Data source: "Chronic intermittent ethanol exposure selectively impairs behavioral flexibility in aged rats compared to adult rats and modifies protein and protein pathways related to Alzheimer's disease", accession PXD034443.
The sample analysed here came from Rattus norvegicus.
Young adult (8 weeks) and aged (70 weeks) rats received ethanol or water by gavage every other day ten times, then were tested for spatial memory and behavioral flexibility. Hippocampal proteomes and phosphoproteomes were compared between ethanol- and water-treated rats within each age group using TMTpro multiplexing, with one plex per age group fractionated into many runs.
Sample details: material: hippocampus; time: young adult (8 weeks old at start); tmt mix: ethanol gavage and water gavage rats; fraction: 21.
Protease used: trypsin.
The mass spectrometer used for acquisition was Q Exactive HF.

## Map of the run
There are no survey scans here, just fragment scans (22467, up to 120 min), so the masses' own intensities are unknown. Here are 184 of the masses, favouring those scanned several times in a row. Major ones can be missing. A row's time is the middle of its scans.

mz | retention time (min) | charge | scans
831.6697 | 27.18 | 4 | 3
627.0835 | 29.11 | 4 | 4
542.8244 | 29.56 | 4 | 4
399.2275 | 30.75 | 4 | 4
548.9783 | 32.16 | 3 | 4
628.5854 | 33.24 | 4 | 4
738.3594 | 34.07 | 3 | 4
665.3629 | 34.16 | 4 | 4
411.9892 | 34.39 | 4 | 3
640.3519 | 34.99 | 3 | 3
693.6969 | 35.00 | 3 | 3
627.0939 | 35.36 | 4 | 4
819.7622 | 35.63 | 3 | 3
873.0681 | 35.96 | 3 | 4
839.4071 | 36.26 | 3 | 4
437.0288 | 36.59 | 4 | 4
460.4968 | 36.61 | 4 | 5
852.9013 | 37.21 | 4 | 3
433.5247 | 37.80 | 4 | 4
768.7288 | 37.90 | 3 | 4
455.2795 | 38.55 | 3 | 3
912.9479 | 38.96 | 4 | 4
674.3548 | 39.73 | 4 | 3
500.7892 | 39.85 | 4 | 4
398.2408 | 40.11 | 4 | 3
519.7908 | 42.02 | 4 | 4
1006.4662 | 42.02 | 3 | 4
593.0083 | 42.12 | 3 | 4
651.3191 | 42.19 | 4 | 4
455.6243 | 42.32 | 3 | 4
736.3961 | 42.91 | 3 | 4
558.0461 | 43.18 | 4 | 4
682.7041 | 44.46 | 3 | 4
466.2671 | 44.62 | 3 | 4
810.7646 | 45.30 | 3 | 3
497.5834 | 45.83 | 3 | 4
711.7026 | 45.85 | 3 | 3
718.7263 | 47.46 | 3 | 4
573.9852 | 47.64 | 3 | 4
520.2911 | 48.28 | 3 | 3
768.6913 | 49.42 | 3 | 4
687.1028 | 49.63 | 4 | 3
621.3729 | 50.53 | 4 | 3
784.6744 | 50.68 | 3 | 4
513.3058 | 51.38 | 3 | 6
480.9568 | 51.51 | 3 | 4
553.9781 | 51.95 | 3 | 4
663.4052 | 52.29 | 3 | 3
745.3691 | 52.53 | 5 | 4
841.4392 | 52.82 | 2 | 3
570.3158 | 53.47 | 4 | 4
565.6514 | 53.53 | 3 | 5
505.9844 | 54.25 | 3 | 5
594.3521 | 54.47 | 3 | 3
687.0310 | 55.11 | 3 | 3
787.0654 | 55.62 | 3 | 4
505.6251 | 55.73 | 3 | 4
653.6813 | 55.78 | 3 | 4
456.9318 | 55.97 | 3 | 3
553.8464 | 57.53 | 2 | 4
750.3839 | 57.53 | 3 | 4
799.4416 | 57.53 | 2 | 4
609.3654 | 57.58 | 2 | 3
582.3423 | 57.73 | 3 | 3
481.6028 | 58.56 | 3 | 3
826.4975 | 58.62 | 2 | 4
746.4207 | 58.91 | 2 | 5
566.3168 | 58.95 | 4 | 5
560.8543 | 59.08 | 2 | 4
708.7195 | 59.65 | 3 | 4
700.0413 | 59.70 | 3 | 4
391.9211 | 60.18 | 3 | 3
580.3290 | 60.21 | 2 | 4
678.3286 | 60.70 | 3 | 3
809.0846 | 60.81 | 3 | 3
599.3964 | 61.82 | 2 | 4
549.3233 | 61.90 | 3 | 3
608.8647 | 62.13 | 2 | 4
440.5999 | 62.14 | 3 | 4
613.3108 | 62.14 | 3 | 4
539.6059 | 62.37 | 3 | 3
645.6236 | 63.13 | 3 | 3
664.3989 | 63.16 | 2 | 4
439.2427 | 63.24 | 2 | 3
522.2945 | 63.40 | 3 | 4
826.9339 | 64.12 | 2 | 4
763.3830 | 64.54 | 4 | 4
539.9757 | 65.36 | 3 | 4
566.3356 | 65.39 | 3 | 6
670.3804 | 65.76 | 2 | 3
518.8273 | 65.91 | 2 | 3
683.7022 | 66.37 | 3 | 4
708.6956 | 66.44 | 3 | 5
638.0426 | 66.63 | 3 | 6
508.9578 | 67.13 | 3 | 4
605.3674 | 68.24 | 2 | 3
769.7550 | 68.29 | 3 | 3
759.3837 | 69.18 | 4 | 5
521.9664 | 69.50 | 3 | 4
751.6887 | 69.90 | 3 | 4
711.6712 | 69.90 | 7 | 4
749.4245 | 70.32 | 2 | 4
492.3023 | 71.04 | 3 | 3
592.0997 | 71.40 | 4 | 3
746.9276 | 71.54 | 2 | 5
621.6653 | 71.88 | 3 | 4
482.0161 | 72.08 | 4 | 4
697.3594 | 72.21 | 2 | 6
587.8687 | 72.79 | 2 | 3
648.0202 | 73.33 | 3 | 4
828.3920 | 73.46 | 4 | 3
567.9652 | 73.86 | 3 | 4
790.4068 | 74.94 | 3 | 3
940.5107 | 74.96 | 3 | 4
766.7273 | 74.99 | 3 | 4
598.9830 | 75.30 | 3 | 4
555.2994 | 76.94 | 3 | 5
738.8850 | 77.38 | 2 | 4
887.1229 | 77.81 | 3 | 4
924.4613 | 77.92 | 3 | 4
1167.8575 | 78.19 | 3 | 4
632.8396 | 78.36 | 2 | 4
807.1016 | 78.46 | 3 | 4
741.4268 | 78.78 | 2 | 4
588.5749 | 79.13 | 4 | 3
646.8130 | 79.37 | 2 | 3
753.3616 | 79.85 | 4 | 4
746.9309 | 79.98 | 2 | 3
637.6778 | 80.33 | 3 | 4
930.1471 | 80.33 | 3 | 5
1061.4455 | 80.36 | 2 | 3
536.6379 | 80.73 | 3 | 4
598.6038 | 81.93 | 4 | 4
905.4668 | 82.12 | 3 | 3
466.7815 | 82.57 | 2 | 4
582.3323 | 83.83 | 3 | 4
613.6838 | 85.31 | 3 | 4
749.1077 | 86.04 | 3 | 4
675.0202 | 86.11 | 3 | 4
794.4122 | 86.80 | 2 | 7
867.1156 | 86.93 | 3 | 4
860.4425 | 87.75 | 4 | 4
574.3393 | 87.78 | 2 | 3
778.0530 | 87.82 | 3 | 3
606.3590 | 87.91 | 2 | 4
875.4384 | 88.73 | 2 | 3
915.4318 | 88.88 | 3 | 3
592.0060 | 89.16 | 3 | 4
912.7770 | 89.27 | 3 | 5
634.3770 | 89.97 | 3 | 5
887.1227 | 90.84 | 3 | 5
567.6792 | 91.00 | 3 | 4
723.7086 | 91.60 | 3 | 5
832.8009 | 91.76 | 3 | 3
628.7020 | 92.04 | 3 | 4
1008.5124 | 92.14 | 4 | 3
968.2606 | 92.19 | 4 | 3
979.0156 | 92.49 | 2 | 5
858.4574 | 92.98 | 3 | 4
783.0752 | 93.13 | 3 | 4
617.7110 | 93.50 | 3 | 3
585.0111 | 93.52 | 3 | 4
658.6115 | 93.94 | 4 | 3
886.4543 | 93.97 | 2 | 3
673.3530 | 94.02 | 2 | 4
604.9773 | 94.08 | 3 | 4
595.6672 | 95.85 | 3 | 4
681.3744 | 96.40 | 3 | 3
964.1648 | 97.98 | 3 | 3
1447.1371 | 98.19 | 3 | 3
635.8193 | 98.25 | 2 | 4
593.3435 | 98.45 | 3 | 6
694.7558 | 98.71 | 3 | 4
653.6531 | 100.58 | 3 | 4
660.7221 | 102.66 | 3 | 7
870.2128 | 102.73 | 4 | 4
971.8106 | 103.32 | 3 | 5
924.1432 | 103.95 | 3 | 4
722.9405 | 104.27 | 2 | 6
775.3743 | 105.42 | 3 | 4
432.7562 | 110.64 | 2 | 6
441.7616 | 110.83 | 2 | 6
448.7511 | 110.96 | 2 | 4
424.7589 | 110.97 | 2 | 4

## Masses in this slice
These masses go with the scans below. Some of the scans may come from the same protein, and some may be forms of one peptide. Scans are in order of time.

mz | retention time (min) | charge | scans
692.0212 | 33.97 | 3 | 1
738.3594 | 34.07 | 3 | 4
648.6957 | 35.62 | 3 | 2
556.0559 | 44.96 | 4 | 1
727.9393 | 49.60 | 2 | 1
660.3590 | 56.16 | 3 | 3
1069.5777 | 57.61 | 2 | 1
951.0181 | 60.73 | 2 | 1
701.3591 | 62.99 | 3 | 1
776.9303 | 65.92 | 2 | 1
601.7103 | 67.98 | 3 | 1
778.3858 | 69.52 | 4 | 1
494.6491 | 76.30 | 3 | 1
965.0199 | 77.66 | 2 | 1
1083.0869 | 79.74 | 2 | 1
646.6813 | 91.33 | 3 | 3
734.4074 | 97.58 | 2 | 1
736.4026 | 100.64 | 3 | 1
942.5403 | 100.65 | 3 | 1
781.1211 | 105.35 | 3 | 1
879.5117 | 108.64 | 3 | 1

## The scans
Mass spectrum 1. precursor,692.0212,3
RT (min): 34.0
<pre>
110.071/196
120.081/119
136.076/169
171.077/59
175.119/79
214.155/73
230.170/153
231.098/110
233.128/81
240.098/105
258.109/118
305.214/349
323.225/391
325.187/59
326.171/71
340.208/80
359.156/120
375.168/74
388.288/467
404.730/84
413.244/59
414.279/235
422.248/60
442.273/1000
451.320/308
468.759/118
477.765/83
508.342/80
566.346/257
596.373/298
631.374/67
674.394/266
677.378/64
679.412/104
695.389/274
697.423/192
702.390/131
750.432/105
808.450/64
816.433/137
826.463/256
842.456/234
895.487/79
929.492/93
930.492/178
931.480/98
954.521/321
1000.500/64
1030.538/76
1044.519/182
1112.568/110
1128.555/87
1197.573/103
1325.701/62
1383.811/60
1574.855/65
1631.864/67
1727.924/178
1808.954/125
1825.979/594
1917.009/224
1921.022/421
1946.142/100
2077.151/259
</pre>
Peptide candidates:
  (tmtpro)-HPYNNNTSFEDK(tmtpro), 99%
Ion assignments:
y1	451.320
y2	566.346
y3	695.389
y4	842.456
y5	929.492
y6	1030.538
b1	442.273
b3	702.390
b4	816.433
b6	1044.519
y3-18	677.378
a1	414.279
a3	674.394
internal PYN	375.168
immonium H	110.071
immonium F	120.081
immonium Y	136.076
intact tag	305.214

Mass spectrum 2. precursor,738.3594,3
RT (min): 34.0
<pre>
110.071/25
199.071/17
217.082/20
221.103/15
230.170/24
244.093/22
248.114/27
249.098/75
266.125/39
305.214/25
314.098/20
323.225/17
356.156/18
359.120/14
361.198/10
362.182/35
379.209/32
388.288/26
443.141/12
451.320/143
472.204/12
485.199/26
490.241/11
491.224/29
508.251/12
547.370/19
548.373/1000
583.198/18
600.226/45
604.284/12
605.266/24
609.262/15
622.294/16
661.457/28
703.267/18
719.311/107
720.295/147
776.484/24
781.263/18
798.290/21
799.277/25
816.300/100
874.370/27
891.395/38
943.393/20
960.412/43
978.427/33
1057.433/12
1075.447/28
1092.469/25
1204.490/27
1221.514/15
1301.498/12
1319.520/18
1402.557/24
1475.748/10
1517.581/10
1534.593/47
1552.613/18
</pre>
Peptide candidates:
  QHLENDPGSNEDTDIPK(tmtpro), 99%
Ion assignments:
y1	451.320
y2	548.373
y3	661.457
y4	776.484
b2	266.125
b3	379.209
b4	508.251
b5	622.294
b8	891.395
b9	978.427
b10	1092.469
b11	1221.514
b14	1552.613
b2-18	248.114
b2-17	249.098
b3-18	361.198
b3-17	362.182
b4-18	490.241
b4-17	491.224
b5-18	604.284
b5-17	605.266
b6-17	720.295
b8-17	874.370
b9-18	960.412
b10-17	1075.447
b11-17	1204.490
b12-17	1319.520
b14-18	1534.593
internal DT-18	199.071
internal DT	217.082
internal EN	244.093
internal PGSN	356.156
internal END	359.120
internal LEND	472.204
internal PGSNE	485.199
internal PGSNED	600.226
immonium H	110.071
intact tag	305.214

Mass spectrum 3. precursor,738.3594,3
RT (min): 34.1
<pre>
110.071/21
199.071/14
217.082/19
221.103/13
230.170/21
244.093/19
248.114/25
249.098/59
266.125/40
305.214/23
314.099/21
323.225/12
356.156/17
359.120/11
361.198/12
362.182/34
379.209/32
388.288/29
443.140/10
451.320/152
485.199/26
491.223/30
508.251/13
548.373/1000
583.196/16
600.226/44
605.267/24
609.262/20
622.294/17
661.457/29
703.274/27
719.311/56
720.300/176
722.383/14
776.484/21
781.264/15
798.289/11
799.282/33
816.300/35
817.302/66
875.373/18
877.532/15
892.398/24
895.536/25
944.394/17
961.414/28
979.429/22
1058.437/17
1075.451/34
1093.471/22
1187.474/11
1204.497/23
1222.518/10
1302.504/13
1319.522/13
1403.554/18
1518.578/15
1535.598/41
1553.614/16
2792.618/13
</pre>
The same precursor as scan 2 and at about the same time. Recurring here: scan 2's b2, b3, b4, b5, y1, y2, y3 and y4.
Peptide candidates:
  QHLENDPGSNEDTDIPK(tmtpro), 99%
Ion assignments:
y1	451.320
y2	548.373
y3	661.457
y4	776.484
y5	877.532
b2	266.125
b3	379.209
b4	508.251
b5	622.294
b2-18	248.114
b2-17	249.098
b3-18	361.198
b3-17	362.182
b4-17	491.223
b5-17	605.267
b6-17	720.300
b10-17	1075.451
b11-17	1204.497
b12-17	1319.522
b14-17	1535.598
internal DT-18	199.071
internal DT	217.082
internal EN	244.093
internal PGSN	356.156
internal END	359.120
internal PGSNE	485.199
internal PGSNED	600.226
immonium H	110.071
intact tag	305.214

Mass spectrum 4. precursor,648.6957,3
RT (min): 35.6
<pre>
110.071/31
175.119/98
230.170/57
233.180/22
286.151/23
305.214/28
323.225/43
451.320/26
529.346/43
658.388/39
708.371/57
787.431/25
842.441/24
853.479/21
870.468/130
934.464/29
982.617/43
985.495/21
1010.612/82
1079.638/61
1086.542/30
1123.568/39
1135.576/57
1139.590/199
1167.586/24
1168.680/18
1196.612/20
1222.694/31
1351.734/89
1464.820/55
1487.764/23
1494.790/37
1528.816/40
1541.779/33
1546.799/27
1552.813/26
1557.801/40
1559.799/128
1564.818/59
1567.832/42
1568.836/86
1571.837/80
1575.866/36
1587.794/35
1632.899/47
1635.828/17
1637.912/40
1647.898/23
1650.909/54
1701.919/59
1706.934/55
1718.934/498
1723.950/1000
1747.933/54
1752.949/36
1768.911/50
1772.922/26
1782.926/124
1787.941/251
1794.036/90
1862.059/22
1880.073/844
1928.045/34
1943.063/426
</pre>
Peptide candidates:
  (tmtpro)-GK(tmtpro)TDM(ox)EEIIQR, 90%
Ion assignments:
y1	175.119
y4	529.346
y5	658.388
y6	787.431
y7	934.464
b4	1010.612
b7^2	708.371
b8	1528.816
y2-17	286.151
y7-64	870.468
y8-64	985.495
y9-64	1086.542
y10-18	1564.818
b6-64	1222.694
b7-64	1351.734
b8-64	1464.820
a4	982.617
intact tag	305.214

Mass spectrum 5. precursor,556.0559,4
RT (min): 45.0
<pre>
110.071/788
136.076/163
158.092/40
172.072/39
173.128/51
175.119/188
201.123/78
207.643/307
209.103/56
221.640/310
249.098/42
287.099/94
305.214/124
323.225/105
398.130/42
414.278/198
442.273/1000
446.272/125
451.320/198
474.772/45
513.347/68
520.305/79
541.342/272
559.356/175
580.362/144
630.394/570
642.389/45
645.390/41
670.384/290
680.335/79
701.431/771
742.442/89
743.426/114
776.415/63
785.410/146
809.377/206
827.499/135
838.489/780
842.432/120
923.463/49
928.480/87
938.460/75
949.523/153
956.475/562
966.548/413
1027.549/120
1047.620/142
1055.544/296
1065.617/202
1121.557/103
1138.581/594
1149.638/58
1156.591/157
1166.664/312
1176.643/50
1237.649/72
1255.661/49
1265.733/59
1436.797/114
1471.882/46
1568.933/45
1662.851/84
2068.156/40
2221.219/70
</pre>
Peptide candidates:
  (tmtpro)-HVEDGNVTVQHAALSALR, 99%
Ion assignments:
y1	175.119
y4	446.272
y5	559.356
y6	630.394
y7	701.431
y8	838.489
y9	966.548
y10	1065.617
y11	1166.664
y12	1265.733
y14	1436.797
y15^2	776.415
b1	442.273
b1^2	221.640
b2	541.342
b3	670.384
b4	785.410
b5	842.432
b6	956.475
b7	1055.544
b8	1156.591
b9	1255.661
b13	1662.851
y1-17	158.092
y9-17	949.523
y9-18^2	474.772
y11-17	1149.638
b6-18	938.460
b8-18	1138.581
b9-18	1237.649
a1	414.278
a2	513.347
a3	642.389
a6	928.480
a7	1027.549
internal GN	172.072
internal VT-28	173.128
internal VT	201.123
internal HA	209.103
internal DGN	287.099
immonium H	110.071
intact tag	305.214

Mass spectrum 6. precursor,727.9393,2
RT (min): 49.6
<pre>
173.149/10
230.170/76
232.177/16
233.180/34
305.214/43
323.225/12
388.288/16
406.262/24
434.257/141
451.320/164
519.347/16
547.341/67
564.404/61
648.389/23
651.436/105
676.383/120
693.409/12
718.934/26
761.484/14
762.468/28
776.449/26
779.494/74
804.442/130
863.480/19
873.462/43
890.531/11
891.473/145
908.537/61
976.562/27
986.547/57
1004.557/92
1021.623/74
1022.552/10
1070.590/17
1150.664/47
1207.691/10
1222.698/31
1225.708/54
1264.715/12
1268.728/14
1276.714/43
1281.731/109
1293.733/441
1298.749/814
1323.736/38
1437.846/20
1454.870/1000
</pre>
Peptide candidates:
  (tmtpro)-ELEQSIK(tmtpro), 99%
Ion assignments:
y1	451.320
y2	564.404
y3	651.436
y4	779.494
y5	908.537
y6	1021.623
b1	434.257
b2	547.341
b3	676.383
b4	804.442
b5	891.473
b6	1004.557
y4-18	761.484
y4-17	762.468
y5-18	890.531
b5-18	873.462
b6-18	986.547
a1	406.262
a2	519.347
a3	648.389
a4	776.449
a5	863.480
a6	976.562
parent-18^2	718.934
parent	1454.870
intact tag	305.214

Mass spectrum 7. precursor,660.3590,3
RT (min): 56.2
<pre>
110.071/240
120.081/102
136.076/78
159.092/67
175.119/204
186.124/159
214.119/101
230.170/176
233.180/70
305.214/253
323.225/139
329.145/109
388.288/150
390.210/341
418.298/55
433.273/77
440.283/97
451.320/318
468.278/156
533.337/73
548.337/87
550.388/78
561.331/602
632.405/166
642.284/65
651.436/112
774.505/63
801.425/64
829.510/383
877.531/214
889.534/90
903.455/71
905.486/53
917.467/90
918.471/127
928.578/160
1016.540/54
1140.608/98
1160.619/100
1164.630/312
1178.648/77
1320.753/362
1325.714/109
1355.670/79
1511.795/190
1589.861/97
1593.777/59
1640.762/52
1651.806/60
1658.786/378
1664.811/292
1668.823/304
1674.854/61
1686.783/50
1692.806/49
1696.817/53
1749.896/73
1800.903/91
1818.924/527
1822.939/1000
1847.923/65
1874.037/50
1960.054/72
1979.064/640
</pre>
Peptide candidates:
  (tmtpro)-YWFSK(tmtpro)PGDQSR, 99%
Ion assignments:
y1	175.119
y3	390.210
y8	1178.648
y9	1325.714
y10	1511.795
b1	468.278
b3	801.425
b5	1320.753
b8	1589.861
y6-17	642.284
a1	440.283
parent	1979.064
immonium F	120.081
immonium Y	136.076
immonium W	159.092
intact tag	305.214

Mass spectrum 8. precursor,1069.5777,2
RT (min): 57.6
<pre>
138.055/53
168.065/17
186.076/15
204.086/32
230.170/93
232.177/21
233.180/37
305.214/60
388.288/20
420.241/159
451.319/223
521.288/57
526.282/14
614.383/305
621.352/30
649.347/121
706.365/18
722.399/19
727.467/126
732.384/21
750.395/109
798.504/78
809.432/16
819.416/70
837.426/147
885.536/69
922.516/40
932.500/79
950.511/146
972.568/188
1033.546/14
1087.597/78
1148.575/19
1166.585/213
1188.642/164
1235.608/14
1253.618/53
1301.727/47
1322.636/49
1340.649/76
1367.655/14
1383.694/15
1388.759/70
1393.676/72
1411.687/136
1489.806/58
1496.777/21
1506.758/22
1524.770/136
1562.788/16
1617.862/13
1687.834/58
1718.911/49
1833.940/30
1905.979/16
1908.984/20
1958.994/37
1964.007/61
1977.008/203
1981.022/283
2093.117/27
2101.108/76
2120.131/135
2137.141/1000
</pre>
Peptide candidates:
  (tmtpro)-DTQTSITDSSAIYK(tmtpro), 99%
Ion assignments:
y1	451.319
y2	614.383
y3	727.467
y4	798.504
y5	885.536
y6	972.568
y7	1087.597
y8	1188.642
y9	1301.727
y10	1388.759
y11	1489.806
y12	1617.862
y12^2	809.432
y13	1718.911
b1	420.241
b2	521.288
b3	649.347
b4	750.395
b5	837.426
b6	950.511
b8	1166.585
b9	1253.618
b10	1340.649
b11	1411.687
b12	1524.770
b13	1687.834
b4-18	732.384
b5-18	819.416
b6-18	932.500
b7-18	1033.546
b8-18	1148.575
b9-18	1235.608
b10-18	1322.636
b11-18	1393.676
b12-18	1506.758
a3	621.352
a4	722.399
a6	922.516
a11	1383.694
a12	1496.777
intact tag	305.214

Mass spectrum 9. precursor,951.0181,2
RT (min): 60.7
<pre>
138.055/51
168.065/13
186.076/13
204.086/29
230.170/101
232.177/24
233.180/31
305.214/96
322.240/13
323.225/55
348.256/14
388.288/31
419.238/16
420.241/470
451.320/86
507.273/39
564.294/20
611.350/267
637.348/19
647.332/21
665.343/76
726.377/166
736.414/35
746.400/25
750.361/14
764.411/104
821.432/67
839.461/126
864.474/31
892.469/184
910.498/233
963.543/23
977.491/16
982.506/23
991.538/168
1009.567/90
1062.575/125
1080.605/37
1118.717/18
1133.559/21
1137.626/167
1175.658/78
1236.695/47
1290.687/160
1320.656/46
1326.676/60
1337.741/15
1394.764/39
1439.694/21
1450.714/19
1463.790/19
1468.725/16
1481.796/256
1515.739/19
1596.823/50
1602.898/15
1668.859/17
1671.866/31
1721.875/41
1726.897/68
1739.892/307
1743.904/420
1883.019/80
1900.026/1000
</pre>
Peptide candidates:
  (tmtpro)-N(deam)SGTVGAVALDC(cam)K(tmtpro), 99%
Ion assignments:
y1	451.320
y2	611.350
y3	726.377
y4	839.461
y5	910.498
y6	1009.567
y7	1080.605
y8	1137.626
y9	1236.695
y10	1337.741
y11	1394.764
y12	1481.796
b1	420.241
b2	507.273
b3	564.294
b4	665.343
b5	764.411
b6	821.432
b7	892.469
b8	991.538
b9	1062.575
b10	1175.658
b11	1290.687
b12	1450.714
y12-18	1463.790
b4-18	647.332
b5-18	746.400
a4	637.348
a5	736.414
a7	864.474
a8	963.543
intact tag	305.214

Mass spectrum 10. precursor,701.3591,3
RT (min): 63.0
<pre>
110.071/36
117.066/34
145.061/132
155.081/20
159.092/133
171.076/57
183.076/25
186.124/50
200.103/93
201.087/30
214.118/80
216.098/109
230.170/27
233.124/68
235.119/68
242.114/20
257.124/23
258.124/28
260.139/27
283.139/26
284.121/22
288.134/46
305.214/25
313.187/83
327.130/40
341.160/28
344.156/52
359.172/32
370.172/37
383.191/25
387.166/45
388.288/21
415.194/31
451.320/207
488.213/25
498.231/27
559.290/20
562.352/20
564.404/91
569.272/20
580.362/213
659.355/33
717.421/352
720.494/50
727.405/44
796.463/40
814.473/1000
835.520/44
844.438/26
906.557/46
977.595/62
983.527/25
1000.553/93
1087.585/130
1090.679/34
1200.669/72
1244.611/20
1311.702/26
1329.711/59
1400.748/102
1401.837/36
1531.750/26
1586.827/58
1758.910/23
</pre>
Peptide candidates:
  SGAQATWAELSWPHEK(tmtpro), 99%
Ion assignments:
y1	451.320
y2	580.362
y3	717.421
y4	814.473
y5	1000.553
y6	1087.585
y7	1200.669
y8	1329.711
y9	1400.748
y10	1586.827
y11^2	844.438
y12	1758.910
b2	145.061
b3	216.098
b4	344.156
b5	415.194
y2-18	562.352
y4-18	796.463
y5-17	983.527
y8-18	1311.702
b4-17	327.130
b6-18	498.231
a2	117.066
internal AE-18	183.076
internal AQ	200.103
internal AE	201.087
internal PH	235.119
internal GAQ	257.124
internal WA	258.124
internal TW-28	260.139
internal TW	288.134
internal ATW-18	341.160
internal ATW	359.172
internal WAE	387.166
internal TWAE	488.213
immonium H	110.071
immonium W	159.092
intact tag	305.214

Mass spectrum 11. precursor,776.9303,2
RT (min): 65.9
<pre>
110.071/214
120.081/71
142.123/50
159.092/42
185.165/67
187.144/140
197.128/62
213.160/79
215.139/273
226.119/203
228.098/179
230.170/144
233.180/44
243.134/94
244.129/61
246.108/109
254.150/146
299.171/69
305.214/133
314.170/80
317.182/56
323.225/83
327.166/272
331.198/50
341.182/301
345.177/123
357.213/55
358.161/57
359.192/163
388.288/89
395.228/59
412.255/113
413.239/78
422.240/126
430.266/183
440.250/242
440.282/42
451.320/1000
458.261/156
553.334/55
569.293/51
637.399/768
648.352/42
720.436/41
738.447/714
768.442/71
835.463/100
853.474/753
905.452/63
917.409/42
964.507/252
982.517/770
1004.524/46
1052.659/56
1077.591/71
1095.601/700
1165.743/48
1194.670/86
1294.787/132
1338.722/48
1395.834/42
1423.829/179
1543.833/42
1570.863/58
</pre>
Peptide candidates:
  LTGSVLEDTWK(tmtpro), 99%
Ion assignments:
y1	451.320
y2	637.399
y3	738.447
y4	853.474
y5	982.517
y6	1095.601
y7	1194.670
y9	1338.722
b2	215.139
b4	359.192
b5	458.261
y3-18	720.436
y4-18	835.463
y5-18	964.507
y6-18	1077.591
b2-18	197.128
b3-18	254.150
b4-18	341.182
b5-18	440.250
b6-18	553.334
a2	187.144
a4	331.198
a5	430.266
internal VL-28	185.165
internal VL	213.160
internal GSV-18	226.119
internal TGS-18	228.098
internal LE	243.134
internal GSV	244.129
internal TGS	246.108
internal TGSV	345.177
internal GSVL	357.213
internal LED	358.161
immonium W	159.092
intact tag	305.214

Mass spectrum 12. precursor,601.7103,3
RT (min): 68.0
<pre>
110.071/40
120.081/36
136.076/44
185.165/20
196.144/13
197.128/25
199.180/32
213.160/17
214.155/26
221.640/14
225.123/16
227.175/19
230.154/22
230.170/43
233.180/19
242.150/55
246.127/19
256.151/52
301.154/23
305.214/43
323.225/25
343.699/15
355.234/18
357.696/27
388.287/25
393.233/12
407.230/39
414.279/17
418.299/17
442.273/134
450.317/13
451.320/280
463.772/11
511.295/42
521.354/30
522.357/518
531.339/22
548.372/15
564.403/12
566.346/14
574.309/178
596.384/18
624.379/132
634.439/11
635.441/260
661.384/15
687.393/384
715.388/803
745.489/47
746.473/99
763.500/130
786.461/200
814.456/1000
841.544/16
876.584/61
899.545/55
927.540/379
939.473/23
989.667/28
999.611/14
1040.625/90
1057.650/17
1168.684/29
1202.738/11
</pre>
Peptide candidates:
  (tmtpro)-HC(cam)IVLLQIAK(tmtpro), 99%
Ion assignments:
y1	451.320
y2	522.357
y3	635.441
y4	763.500
y5	876.584
y6	989.667
b1	442.273
b1^2	221.640
b3	715.388
b4	814.456
b5	927.540
b6	1040.625
b7	1168.684
y4-18	745.489
y4-17	746.473
a1	414.279
a2	574.309
a3	687.393
a4	786.461
a5	899.545
internal IV-28	185.165
internal LL-28	199.180
internal IV	213.160
internal LQ-28	214.155
internal LL	227.175
internal LQ	242.150
internal LLQ	355.234
immonium H	110.071
intact tag	305.214

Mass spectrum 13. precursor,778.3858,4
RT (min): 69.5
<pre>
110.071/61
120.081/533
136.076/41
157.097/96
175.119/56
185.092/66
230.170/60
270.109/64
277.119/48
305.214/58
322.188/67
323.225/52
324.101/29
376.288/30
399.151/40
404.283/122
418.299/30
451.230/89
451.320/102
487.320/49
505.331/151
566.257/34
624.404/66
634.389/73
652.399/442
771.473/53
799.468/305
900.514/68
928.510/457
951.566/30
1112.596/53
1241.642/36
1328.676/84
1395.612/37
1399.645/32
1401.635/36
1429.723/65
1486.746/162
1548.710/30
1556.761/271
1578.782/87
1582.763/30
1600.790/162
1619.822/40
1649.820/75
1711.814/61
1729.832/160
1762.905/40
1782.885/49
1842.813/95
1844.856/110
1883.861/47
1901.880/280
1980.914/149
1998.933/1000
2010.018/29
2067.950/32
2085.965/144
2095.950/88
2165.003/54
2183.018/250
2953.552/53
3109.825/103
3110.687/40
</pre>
Peptide candidates:
  (tmtpro)-VTFFEPSPGDENGTSNK(tmtpro)EDEFR, 99%
Ion assignments:
y1	175.119
y2	322.188
y3	451.230
y4	566.257
y7	1241.642
y8	1328.676
y9	1429.723
y10	1486.746
y11	1600.790
y12	1729.832
y13	1844.856
y14	1901.880
y15	1998.933
y16	2085.965
y17	2183.018
b1	404.283
b2	505.331
b3	652.399
b4	799.468
b5	928.510
b7	1112.596
y12-18	1711.814
y14-18	1883.861
y15-18	1980.914
y16-18	2067.950
y17-18	2165.003
b2-18	487.320
b3-18	634.389
a1	376.288
a3	624.404
a4	771.473
a5	900.514
internal PS-28	157.097
internal PS	185.092
internal PGD	270.109
internal FE	277.119
internal PGDE	399.151
immonium F	120.081
intact tag	305.214

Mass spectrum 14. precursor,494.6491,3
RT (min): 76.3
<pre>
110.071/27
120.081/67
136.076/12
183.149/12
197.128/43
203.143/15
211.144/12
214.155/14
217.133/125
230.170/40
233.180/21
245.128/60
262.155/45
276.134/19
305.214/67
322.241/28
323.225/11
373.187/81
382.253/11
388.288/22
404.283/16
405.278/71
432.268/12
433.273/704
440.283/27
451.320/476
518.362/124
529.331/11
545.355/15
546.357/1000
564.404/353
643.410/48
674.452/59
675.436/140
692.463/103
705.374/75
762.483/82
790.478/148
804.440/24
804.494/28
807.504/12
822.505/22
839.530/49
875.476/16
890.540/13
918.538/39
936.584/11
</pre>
Peptide candidates:
  (tmtpro)-QLPFQLK(tmtpro), 99%
Ion assignments:
y1	451.320
y2	564.404
y3	692.463
y4	839.530
y5	936.584
b1	433.273
b2	546.357
b3	643.410
b4	790.478
b5	918.538
y3-18	674.452
y3-17	675.436
y4-17	822.505
b2-17	529.331
a1	405.278
a2	518.362
a4	762.483
a5	890.540
internal LP-28	183.149
internal LP	211.144
internal PF-28	217.133
internal PF	245.128
internal FQ	276.134
internal PFQ	373.187
immonium F	120.081
intact tag	305.214

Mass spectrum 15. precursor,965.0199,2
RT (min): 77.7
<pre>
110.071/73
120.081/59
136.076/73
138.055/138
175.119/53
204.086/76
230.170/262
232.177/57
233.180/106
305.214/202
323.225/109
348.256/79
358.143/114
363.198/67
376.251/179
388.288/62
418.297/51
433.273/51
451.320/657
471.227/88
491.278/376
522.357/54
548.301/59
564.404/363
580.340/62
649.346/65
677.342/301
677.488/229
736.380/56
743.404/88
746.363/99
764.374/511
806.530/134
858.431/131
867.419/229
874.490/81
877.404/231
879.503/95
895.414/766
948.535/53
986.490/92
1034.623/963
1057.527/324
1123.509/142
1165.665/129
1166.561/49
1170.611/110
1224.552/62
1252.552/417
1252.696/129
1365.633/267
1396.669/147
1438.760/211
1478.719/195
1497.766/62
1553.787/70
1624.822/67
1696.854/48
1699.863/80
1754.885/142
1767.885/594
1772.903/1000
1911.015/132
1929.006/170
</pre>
Peptide candidates:
  (tmtpro)-ADGESMPMEILK(tmtpro), 99%
Ion assignments:
y1	451.320
y2	564.404
y3	677.488
y4	806.530
y6	1034.623
y7	1165.665
y8	1252.696
y10	1438.760
y11	1553.787
b1	376.251
b2	491.278
b3	548.301
b4	677.342
b5	764.374
b6	895.414
b8	1123.509
b9	1252.552
b10	1365.633
b11	1478.719
b5-18	746.363
b6-18	877.404
a1	348.256
a4	649.346
a5	736.380
a6	867.419
a9	1224.552
internal PME	358.143
internal PMEI	471.227
intact tag	305.214
Another precursor seems to contribute: (tmtpro)-LDSTQVGEFLGDSTR (2+, m/z 965.00): y1 175.119, y3 363.198, b6 948.535, y13 1396.669, b14 1754.885

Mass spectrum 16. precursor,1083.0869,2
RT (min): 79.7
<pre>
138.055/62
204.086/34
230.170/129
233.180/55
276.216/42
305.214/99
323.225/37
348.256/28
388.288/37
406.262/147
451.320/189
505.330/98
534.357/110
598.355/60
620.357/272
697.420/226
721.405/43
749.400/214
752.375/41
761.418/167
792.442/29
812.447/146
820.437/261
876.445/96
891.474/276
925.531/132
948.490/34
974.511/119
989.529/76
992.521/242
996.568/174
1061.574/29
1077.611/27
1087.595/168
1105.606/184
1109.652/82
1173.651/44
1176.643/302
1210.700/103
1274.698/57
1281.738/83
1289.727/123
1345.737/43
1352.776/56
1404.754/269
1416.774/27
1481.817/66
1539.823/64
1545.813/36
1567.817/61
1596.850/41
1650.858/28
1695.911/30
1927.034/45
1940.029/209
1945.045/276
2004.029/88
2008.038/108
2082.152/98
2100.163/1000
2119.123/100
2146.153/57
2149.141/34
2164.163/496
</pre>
Peptide candidates:
  (tmtpro)-TVDEAATLALDYM(ox)K(tmtpro), 99%
Ion assignments:
y1	451.320
y2	598.355
y3	761.418
y4	876.445
y5	989.529
y7	1173.651
y8	1274.698
y9	1345.737
y10	1416.774
y11	1545.813
b1	406.262
b2	505.330
b3	620.357
b4	749.400
b5	820.437
b6	891.474
b7	992.521
b8	1105.606
b9	1176.643
b10	1289.727
b11	1404.754
b12	1567.817
y2-64	534.357
y3-64	697.420
y4-64	812.447
y5-64	925.531
y6-64	996.568
y7-64	1109.652
y8-64	1210.700
y9-64	1281.738
y10-64	1352.776
y11-64	1481.817
y12-64	1596.850
y13-64	1695.911
b7-18	974.511
b8-18	1087.595
b13-64	1650.858
a4	721.405
a5	792.442
a8	1077.611
a12	1539.823
intact tag	305.214

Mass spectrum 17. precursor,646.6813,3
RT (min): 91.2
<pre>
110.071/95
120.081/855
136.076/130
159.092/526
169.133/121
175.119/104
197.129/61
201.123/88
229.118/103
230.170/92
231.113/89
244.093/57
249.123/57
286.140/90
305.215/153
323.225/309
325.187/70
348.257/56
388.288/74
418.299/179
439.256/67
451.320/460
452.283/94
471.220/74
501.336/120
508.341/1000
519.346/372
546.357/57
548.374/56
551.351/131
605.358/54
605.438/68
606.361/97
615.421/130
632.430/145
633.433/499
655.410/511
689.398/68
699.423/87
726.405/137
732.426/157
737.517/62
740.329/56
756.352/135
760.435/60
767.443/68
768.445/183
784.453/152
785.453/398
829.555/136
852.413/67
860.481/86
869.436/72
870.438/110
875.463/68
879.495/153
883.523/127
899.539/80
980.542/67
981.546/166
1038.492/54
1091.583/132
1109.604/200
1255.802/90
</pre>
Peptide candidates:
  LDGIDQNLWVEFGK(tmtpro), 99%
Ion assignments:
y1	451.320
y2	508.341
y3	655.410
y4	784.453
y5	883.523
b2	229.118
b3	286.140
b7	756.352
b8	869.436
b8-17	852.413
b9-17	1038.492
a2	201.123
internal DQ	244.093
internal IDQN	471.220
immonium F	120.081
immonium W	159.092
intact tag	305.215

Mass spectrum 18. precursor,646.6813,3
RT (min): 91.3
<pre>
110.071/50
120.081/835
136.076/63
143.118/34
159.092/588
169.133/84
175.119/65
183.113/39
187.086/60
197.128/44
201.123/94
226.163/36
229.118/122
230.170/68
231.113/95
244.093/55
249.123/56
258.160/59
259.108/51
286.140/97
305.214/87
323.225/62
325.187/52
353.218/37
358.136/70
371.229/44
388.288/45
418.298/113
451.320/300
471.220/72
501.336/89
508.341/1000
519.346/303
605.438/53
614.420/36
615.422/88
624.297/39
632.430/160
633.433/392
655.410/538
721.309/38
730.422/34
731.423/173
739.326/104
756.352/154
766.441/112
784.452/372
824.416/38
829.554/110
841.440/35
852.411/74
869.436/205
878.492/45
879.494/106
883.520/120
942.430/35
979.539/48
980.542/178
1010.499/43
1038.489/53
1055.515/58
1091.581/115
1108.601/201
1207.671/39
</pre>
The same precursor as scan 17 and at about the same time. Recurring here: that scan's b3, b7, b8, y1, y2, y3, y4 and y5.
Peptide candidates:
  LDGIDQNLWVEFGK(tmtpro), 99%
Ion assignments:
y1	451.320
y1^2	226.163
y2	508.341
y3	655.410
y4	784.452
y5	883.520
b2	229.118
b3	286.140
b7	756.352
b8	869.436
b9	1055.515
y4-18	766.441
b6-18	624.297
b7-17	739.326
b8-17	852.411
b9-17	1038.489
a2	201.123
a8	841.440
internal DQ	244.093
internal DQN	358.136
internal IDQN	471.220
immonium F	120.081
immonium W	159.092
intact tag	305.214

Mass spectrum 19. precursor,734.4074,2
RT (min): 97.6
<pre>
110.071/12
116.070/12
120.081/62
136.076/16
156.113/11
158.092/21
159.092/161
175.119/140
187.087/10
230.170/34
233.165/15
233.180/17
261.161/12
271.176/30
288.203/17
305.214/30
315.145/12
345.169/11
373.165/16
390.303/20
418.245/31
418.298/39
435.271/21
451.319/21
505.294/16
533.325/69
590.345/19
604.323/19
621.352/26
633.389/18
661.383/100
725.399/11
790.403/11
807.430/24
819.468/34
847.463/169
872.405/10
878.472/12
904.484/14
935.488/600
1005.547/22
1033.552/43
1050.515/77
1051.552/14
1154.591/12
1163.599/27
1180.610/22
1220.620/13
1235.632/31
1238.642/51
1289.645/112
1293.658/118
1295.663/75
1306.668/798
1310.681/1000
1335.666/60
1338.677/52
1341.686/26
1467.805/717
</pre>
Peptide candidates:
  (tmtpro)-LDGAWWFLR, 99%
Ion assignments:
y1	175.119
y2	288.203
y3	435.271
y4	621.352
y5	807.430
y6	878.472
y7	935.488
y8	1050.515
b1	418.298
b2	533.325
b3	590.345
b4	661.383
b5	847.463
b7	1180.610
y1-17	158.092
y2-17	271.176
y3-17	418.245
y4-17	604.323
y5-17	790.403
a1	390.303
a4	633.389
a5	819.468
parent-18^2	725.399
parent	1467.805
internal GAW	315.145
immonium F	120.081
immonium W	159.092
intact tag	305.214

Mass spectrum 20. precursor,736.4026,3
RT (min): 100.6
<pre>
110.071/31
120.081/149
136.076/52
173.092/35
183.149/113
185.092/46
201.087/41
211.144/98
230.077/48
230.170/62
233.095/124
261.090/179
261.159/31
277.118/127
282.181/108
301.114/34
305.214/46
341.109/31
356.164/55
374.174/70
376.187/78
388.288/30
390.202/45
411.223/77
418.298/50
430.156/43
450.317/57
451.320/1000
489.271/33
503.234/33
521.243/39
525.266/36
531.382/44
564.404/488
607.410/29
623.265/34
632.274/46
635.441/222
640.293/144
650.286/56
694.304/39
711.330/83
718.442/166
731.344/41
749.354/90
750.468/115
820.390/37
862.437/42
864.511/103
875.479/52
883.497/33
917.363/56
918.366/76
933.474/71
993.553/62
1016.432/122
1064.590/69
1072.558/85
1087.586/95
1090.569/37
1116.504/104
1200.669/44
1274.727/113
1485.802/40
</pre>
Peptide candidates:
  EMIFEVLAPLAENDAIK(tmtpro), 99%
Ion assignments:
y1	451.320
y2	564.404
y3	635.441
y4	750.468
y5	864.511
y6	993.553
y7	1064.590
y9	1274.727
b2	261.090
b3	374.174
b4	521.243
b5	650.286
b6	749.354
b7	862.437
b8	933.474
b3-18	356.164
b4-18	503.234
b5-18	632.274
b6-18	731.344
a2	233.095
internal AE-28	173.092
internal PL-28	183.149
internal AE	201.087
internal PL	211.144
internal ND	230.077
internal IF	261.159
internal FE	277.118
internal LAP	282.181
internal NDA	301.114
internal FEV	376.187
internal IFE	390.202
internal PLAE	411.223
internal AEND	430.156
internal IFEV	489.271
internal PLAEN	525.266
internal PLAEND	640.293
immonium F	120.081
intact tag	305.214

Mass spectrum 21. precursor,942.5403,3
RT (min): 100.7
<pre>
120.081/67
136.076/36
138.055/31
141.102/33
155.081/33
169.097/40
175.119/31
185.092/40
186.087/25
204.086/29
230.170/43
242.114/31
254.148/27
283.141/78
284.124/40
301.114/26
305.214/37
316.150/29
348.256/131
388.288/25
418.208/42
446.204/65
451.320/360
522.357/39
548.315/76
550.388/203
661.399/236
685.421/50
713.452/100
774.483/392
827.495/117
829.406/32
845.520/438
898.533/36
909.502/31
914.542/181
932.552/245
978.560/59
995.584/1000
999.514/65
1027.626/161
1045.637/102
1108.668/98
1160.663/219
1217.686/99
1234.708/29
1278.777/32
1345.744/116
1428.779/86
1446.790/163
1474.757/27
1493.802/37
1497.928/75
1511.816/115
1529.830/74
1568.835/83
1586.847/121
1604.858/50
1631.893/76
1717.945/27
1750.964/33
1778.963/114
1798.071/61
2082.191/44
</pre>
Peptide candidates:
  (tmtpro)-GWLLASLDGQTTGLIPANYVK(tmtpro), 99%
Ion assignments:
y1	451.320
y2	550.388
y3	713.452
y4	827.495
y5	898.533
y6	995.584
y7	1108.668
y9	1278.777
b2	548.315
b3	661.399
b4	774.483
b5	845.520
b6	932.552
b7	1045.637
b8	1160.663
b9	1217.686
b10	1345.744
b11	1446.790
b13	1604.858
b14	1717.945
y6-17	978.560
b6-18	914.542
b7-18	1027.626
b11-18	1428.779
b12-18	1529.830
b13-18	1586.847
internal PA-28	141.102
internal PA	169.097
internal GQ	186.087
internal PAN	283.141
internal DGQ	301.114
internal SLD	316.150
internal PANY	446.204
immonium Y	136.076
intact tag	305.214

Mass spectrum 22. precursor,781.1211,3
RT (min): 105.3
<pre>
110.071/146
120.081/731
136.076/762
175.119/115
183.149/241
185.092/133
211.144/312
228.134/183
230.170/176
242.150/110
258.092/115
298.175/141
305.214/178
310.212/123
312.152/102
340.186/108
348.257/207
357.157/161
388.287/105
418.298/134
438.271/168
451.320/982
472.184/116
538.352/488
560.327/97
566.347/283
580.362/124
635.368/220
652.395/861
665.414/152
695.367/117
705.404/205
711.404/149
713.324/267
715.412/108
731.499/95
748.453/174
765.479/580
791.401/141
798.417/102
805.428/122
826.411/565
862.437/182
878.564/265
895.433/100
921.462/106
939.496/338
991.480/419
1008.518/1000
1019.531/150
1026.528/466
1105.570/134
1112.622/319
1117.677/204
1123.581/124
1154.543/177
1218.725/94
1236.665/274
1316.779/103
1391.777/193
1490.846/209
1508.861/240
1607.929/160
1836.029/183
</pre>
Peptide candidates:
  IPC(cam)VDAGLISPLVQLLNSK(tmtpro), 98%
Ion assignments:
y1	451.320
y2	538.352
y3	652.395
y4	765.479
y5	878.564
b2	211.144
b7	713.324
b8	826.411
b9	939.496
b10	1026.528
b11	1123.581
b12	1236.665
y3-17	635.368
y4-17	748.453
b10-18	1008.518
b11-18	1105.570
a2	183.149
a8	798.417
internal SP	185.092
internal VQ	228.134
internal QL	242.150
internal PC(cam)	258.092
internal ISP	298.175
internal PLV	310.212
internal PC(cam)V	357.157
internal PLVQ	438.271
internal PC(cam)VD	472.184
intact tag	305.214

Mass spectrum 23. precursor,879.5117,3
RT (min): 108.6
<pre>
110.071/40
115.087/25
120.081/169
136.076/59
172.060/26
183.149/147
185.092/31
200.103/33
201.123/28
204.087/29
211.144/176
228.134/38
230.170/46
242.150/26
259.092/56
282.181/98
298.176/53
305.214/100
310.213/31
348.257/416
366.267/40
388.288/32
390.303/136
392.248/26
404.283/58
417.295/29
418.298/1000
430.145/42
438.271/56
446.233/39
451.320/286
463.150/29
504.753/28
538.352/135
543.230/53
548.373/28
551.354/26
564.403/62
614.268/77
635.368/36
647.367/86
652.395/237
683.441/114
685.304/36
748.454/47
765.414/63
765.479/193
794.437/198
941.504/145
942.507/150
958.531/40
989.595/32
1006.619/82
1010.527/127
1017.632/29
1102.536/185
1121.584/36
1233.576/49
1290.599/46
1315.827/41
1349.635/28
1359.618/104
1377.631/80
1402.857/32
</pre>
Against scan 22, this peptide measures about 295.17 Da heavier. Shared peaks include that scan's y1, y2, y3 and y4. Shifted by that mass: that scan's b8 to 1121.584.
Peptide candidates:
  (tmtpro)-IPC(triox)VDAGLISPLVQLLNSK(tmtpro), 85%
  other, 15%
Ion assignments:
y1	451.320
y2	538.352
y3	652.395
y4	765.479
y6	1006.619
y9	1315.827
y10	1402.857
b1	418.298
b4	765.414
b8	1121.584
y3-17	635.368
y4-17	748.454
y6-17	989.595
a1	390.303
internal AGL	242.150
internal ISP	298.176
internal PLV	310.213
internal PLVQ	438.271
internal PC(triox)VD	463.150
internal PLVQL	551.354
intact tag	305.214

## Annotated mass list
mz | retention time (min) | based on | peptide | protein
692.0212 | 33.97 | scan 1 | (tmtpro)-HPYNNNTSFEDK(tmtpro) | Zzef1
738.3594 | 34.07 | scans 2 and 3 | QHLENDPGSNEDTDIPK(tmtpro) | Txnl1
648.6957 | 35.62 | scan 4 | (tmtpro)-GK(tmtpro)TDM(ox)EEIIQR | Paip1
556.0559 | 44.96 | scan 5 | (tmtpro)-HVEDGNVTVQHAALSALR | Rap1gds1
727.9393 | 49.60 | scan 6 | (tmtpro)-ELEQSIK(tmtpro) | Pacsin2
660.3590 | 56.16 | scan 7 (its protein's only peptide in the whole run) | (tmtpro)-YWFSK(tmtpro)PGDQSR | Lmf2 (rests on one peptide)
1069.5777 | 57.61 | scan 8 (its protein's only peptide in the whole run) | (tmtpro)-DTQTSITDSSAIYK(tmtpro) | Signal recognition particle receptor subunit beta (Q7TP24) (rests on one peptide)
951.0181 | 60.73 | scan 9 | (tmtpro)-N(deam)SGTVGAVALDC(cam)K(tmtpro) | Asrgl1
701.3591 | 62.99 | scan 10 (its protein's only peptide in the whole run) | SGAQATWAELSWPHEK(tmtpro) | Hpx (rests on one peptide)
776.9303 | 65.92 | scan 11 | LTGSVLEDTWK(tmtpro) | Paip1
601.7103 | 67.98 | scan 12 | (tmtpro)-HC(cam)IVLLQIAK(tmtpro) | Osbpl9
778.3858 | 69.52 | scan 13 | (tmtpro)-VTFFEPSPGDENGTSNK(tmtpro)EDEFR | Stau1
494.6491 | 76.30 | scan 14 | (tmtpro)-QLPFQLK(tmtpro) | Zzef1
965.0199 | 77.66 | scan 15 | (tmtpro)-ADGESMPMEILK(tmtpro) | Zzef1
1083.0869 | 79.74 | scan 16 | (tmtpro)-TVDEAATLALDYM(ox)K(tmtpro) | Asrgl1
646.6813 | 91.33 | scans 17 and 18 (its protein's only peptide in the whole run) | LDGIDQNLWVEFGK(tmtpro) | Kyat1 (rests on one peptide)
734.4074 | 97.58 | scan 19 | (tmtpro)-LDGAWWFLR | Tinagl1
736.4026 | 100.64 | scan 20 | EMIFEVLAPLAENDAIK(tmtpro) | Rap1gds1
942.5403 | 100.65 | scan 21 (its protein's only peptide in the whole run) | (tmtpro)-GWLLASLDGQTTGLIPANYVK(tmtpro) | Pex13 (rests on one peptide)
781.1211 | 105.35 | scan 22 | IPC(cam)VDAGLISPLVQLLNSK(tmtpro) | Rap1gds1
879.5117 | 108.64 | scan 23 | (tmtpro)-IPC(triox)VDAGLISPLVQLLNSK(tmtpro) | Rap1gds1

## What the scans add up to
- Scans 1, 14 and 15: 3 peptides of Zinc finger ZZ-type and EF-hand domain containing 1 (Zzef1, D3ZG78). These scans cover residues 841-852, 2236-2242 and 2710-2721 of its 2965 residues.
- Scans 4 and 11: 2 peptides of Polyadenylate-binding protein-interacting protein 1 (Paip1, A0A0G2JVP5). These scans cover residues 372-382 and 385-395 of its 526 residues.
- Scans 5, 20, 22 and 23: 3 peptides of Rap1 GTPase-GDP dissociation stimulator 1 (Rap1gds1, A0A0G2K1D2). These scans cover residues 83-101, 242-258 and 369-386 of its 607 residues.
- Scans 9 and 16: 2 peptides of Isoaspartyl peptidase/L-asparaginase (Asrgl1, Q8VI04). These scans cover residues 188-200 and 266-279 of its 333 residues.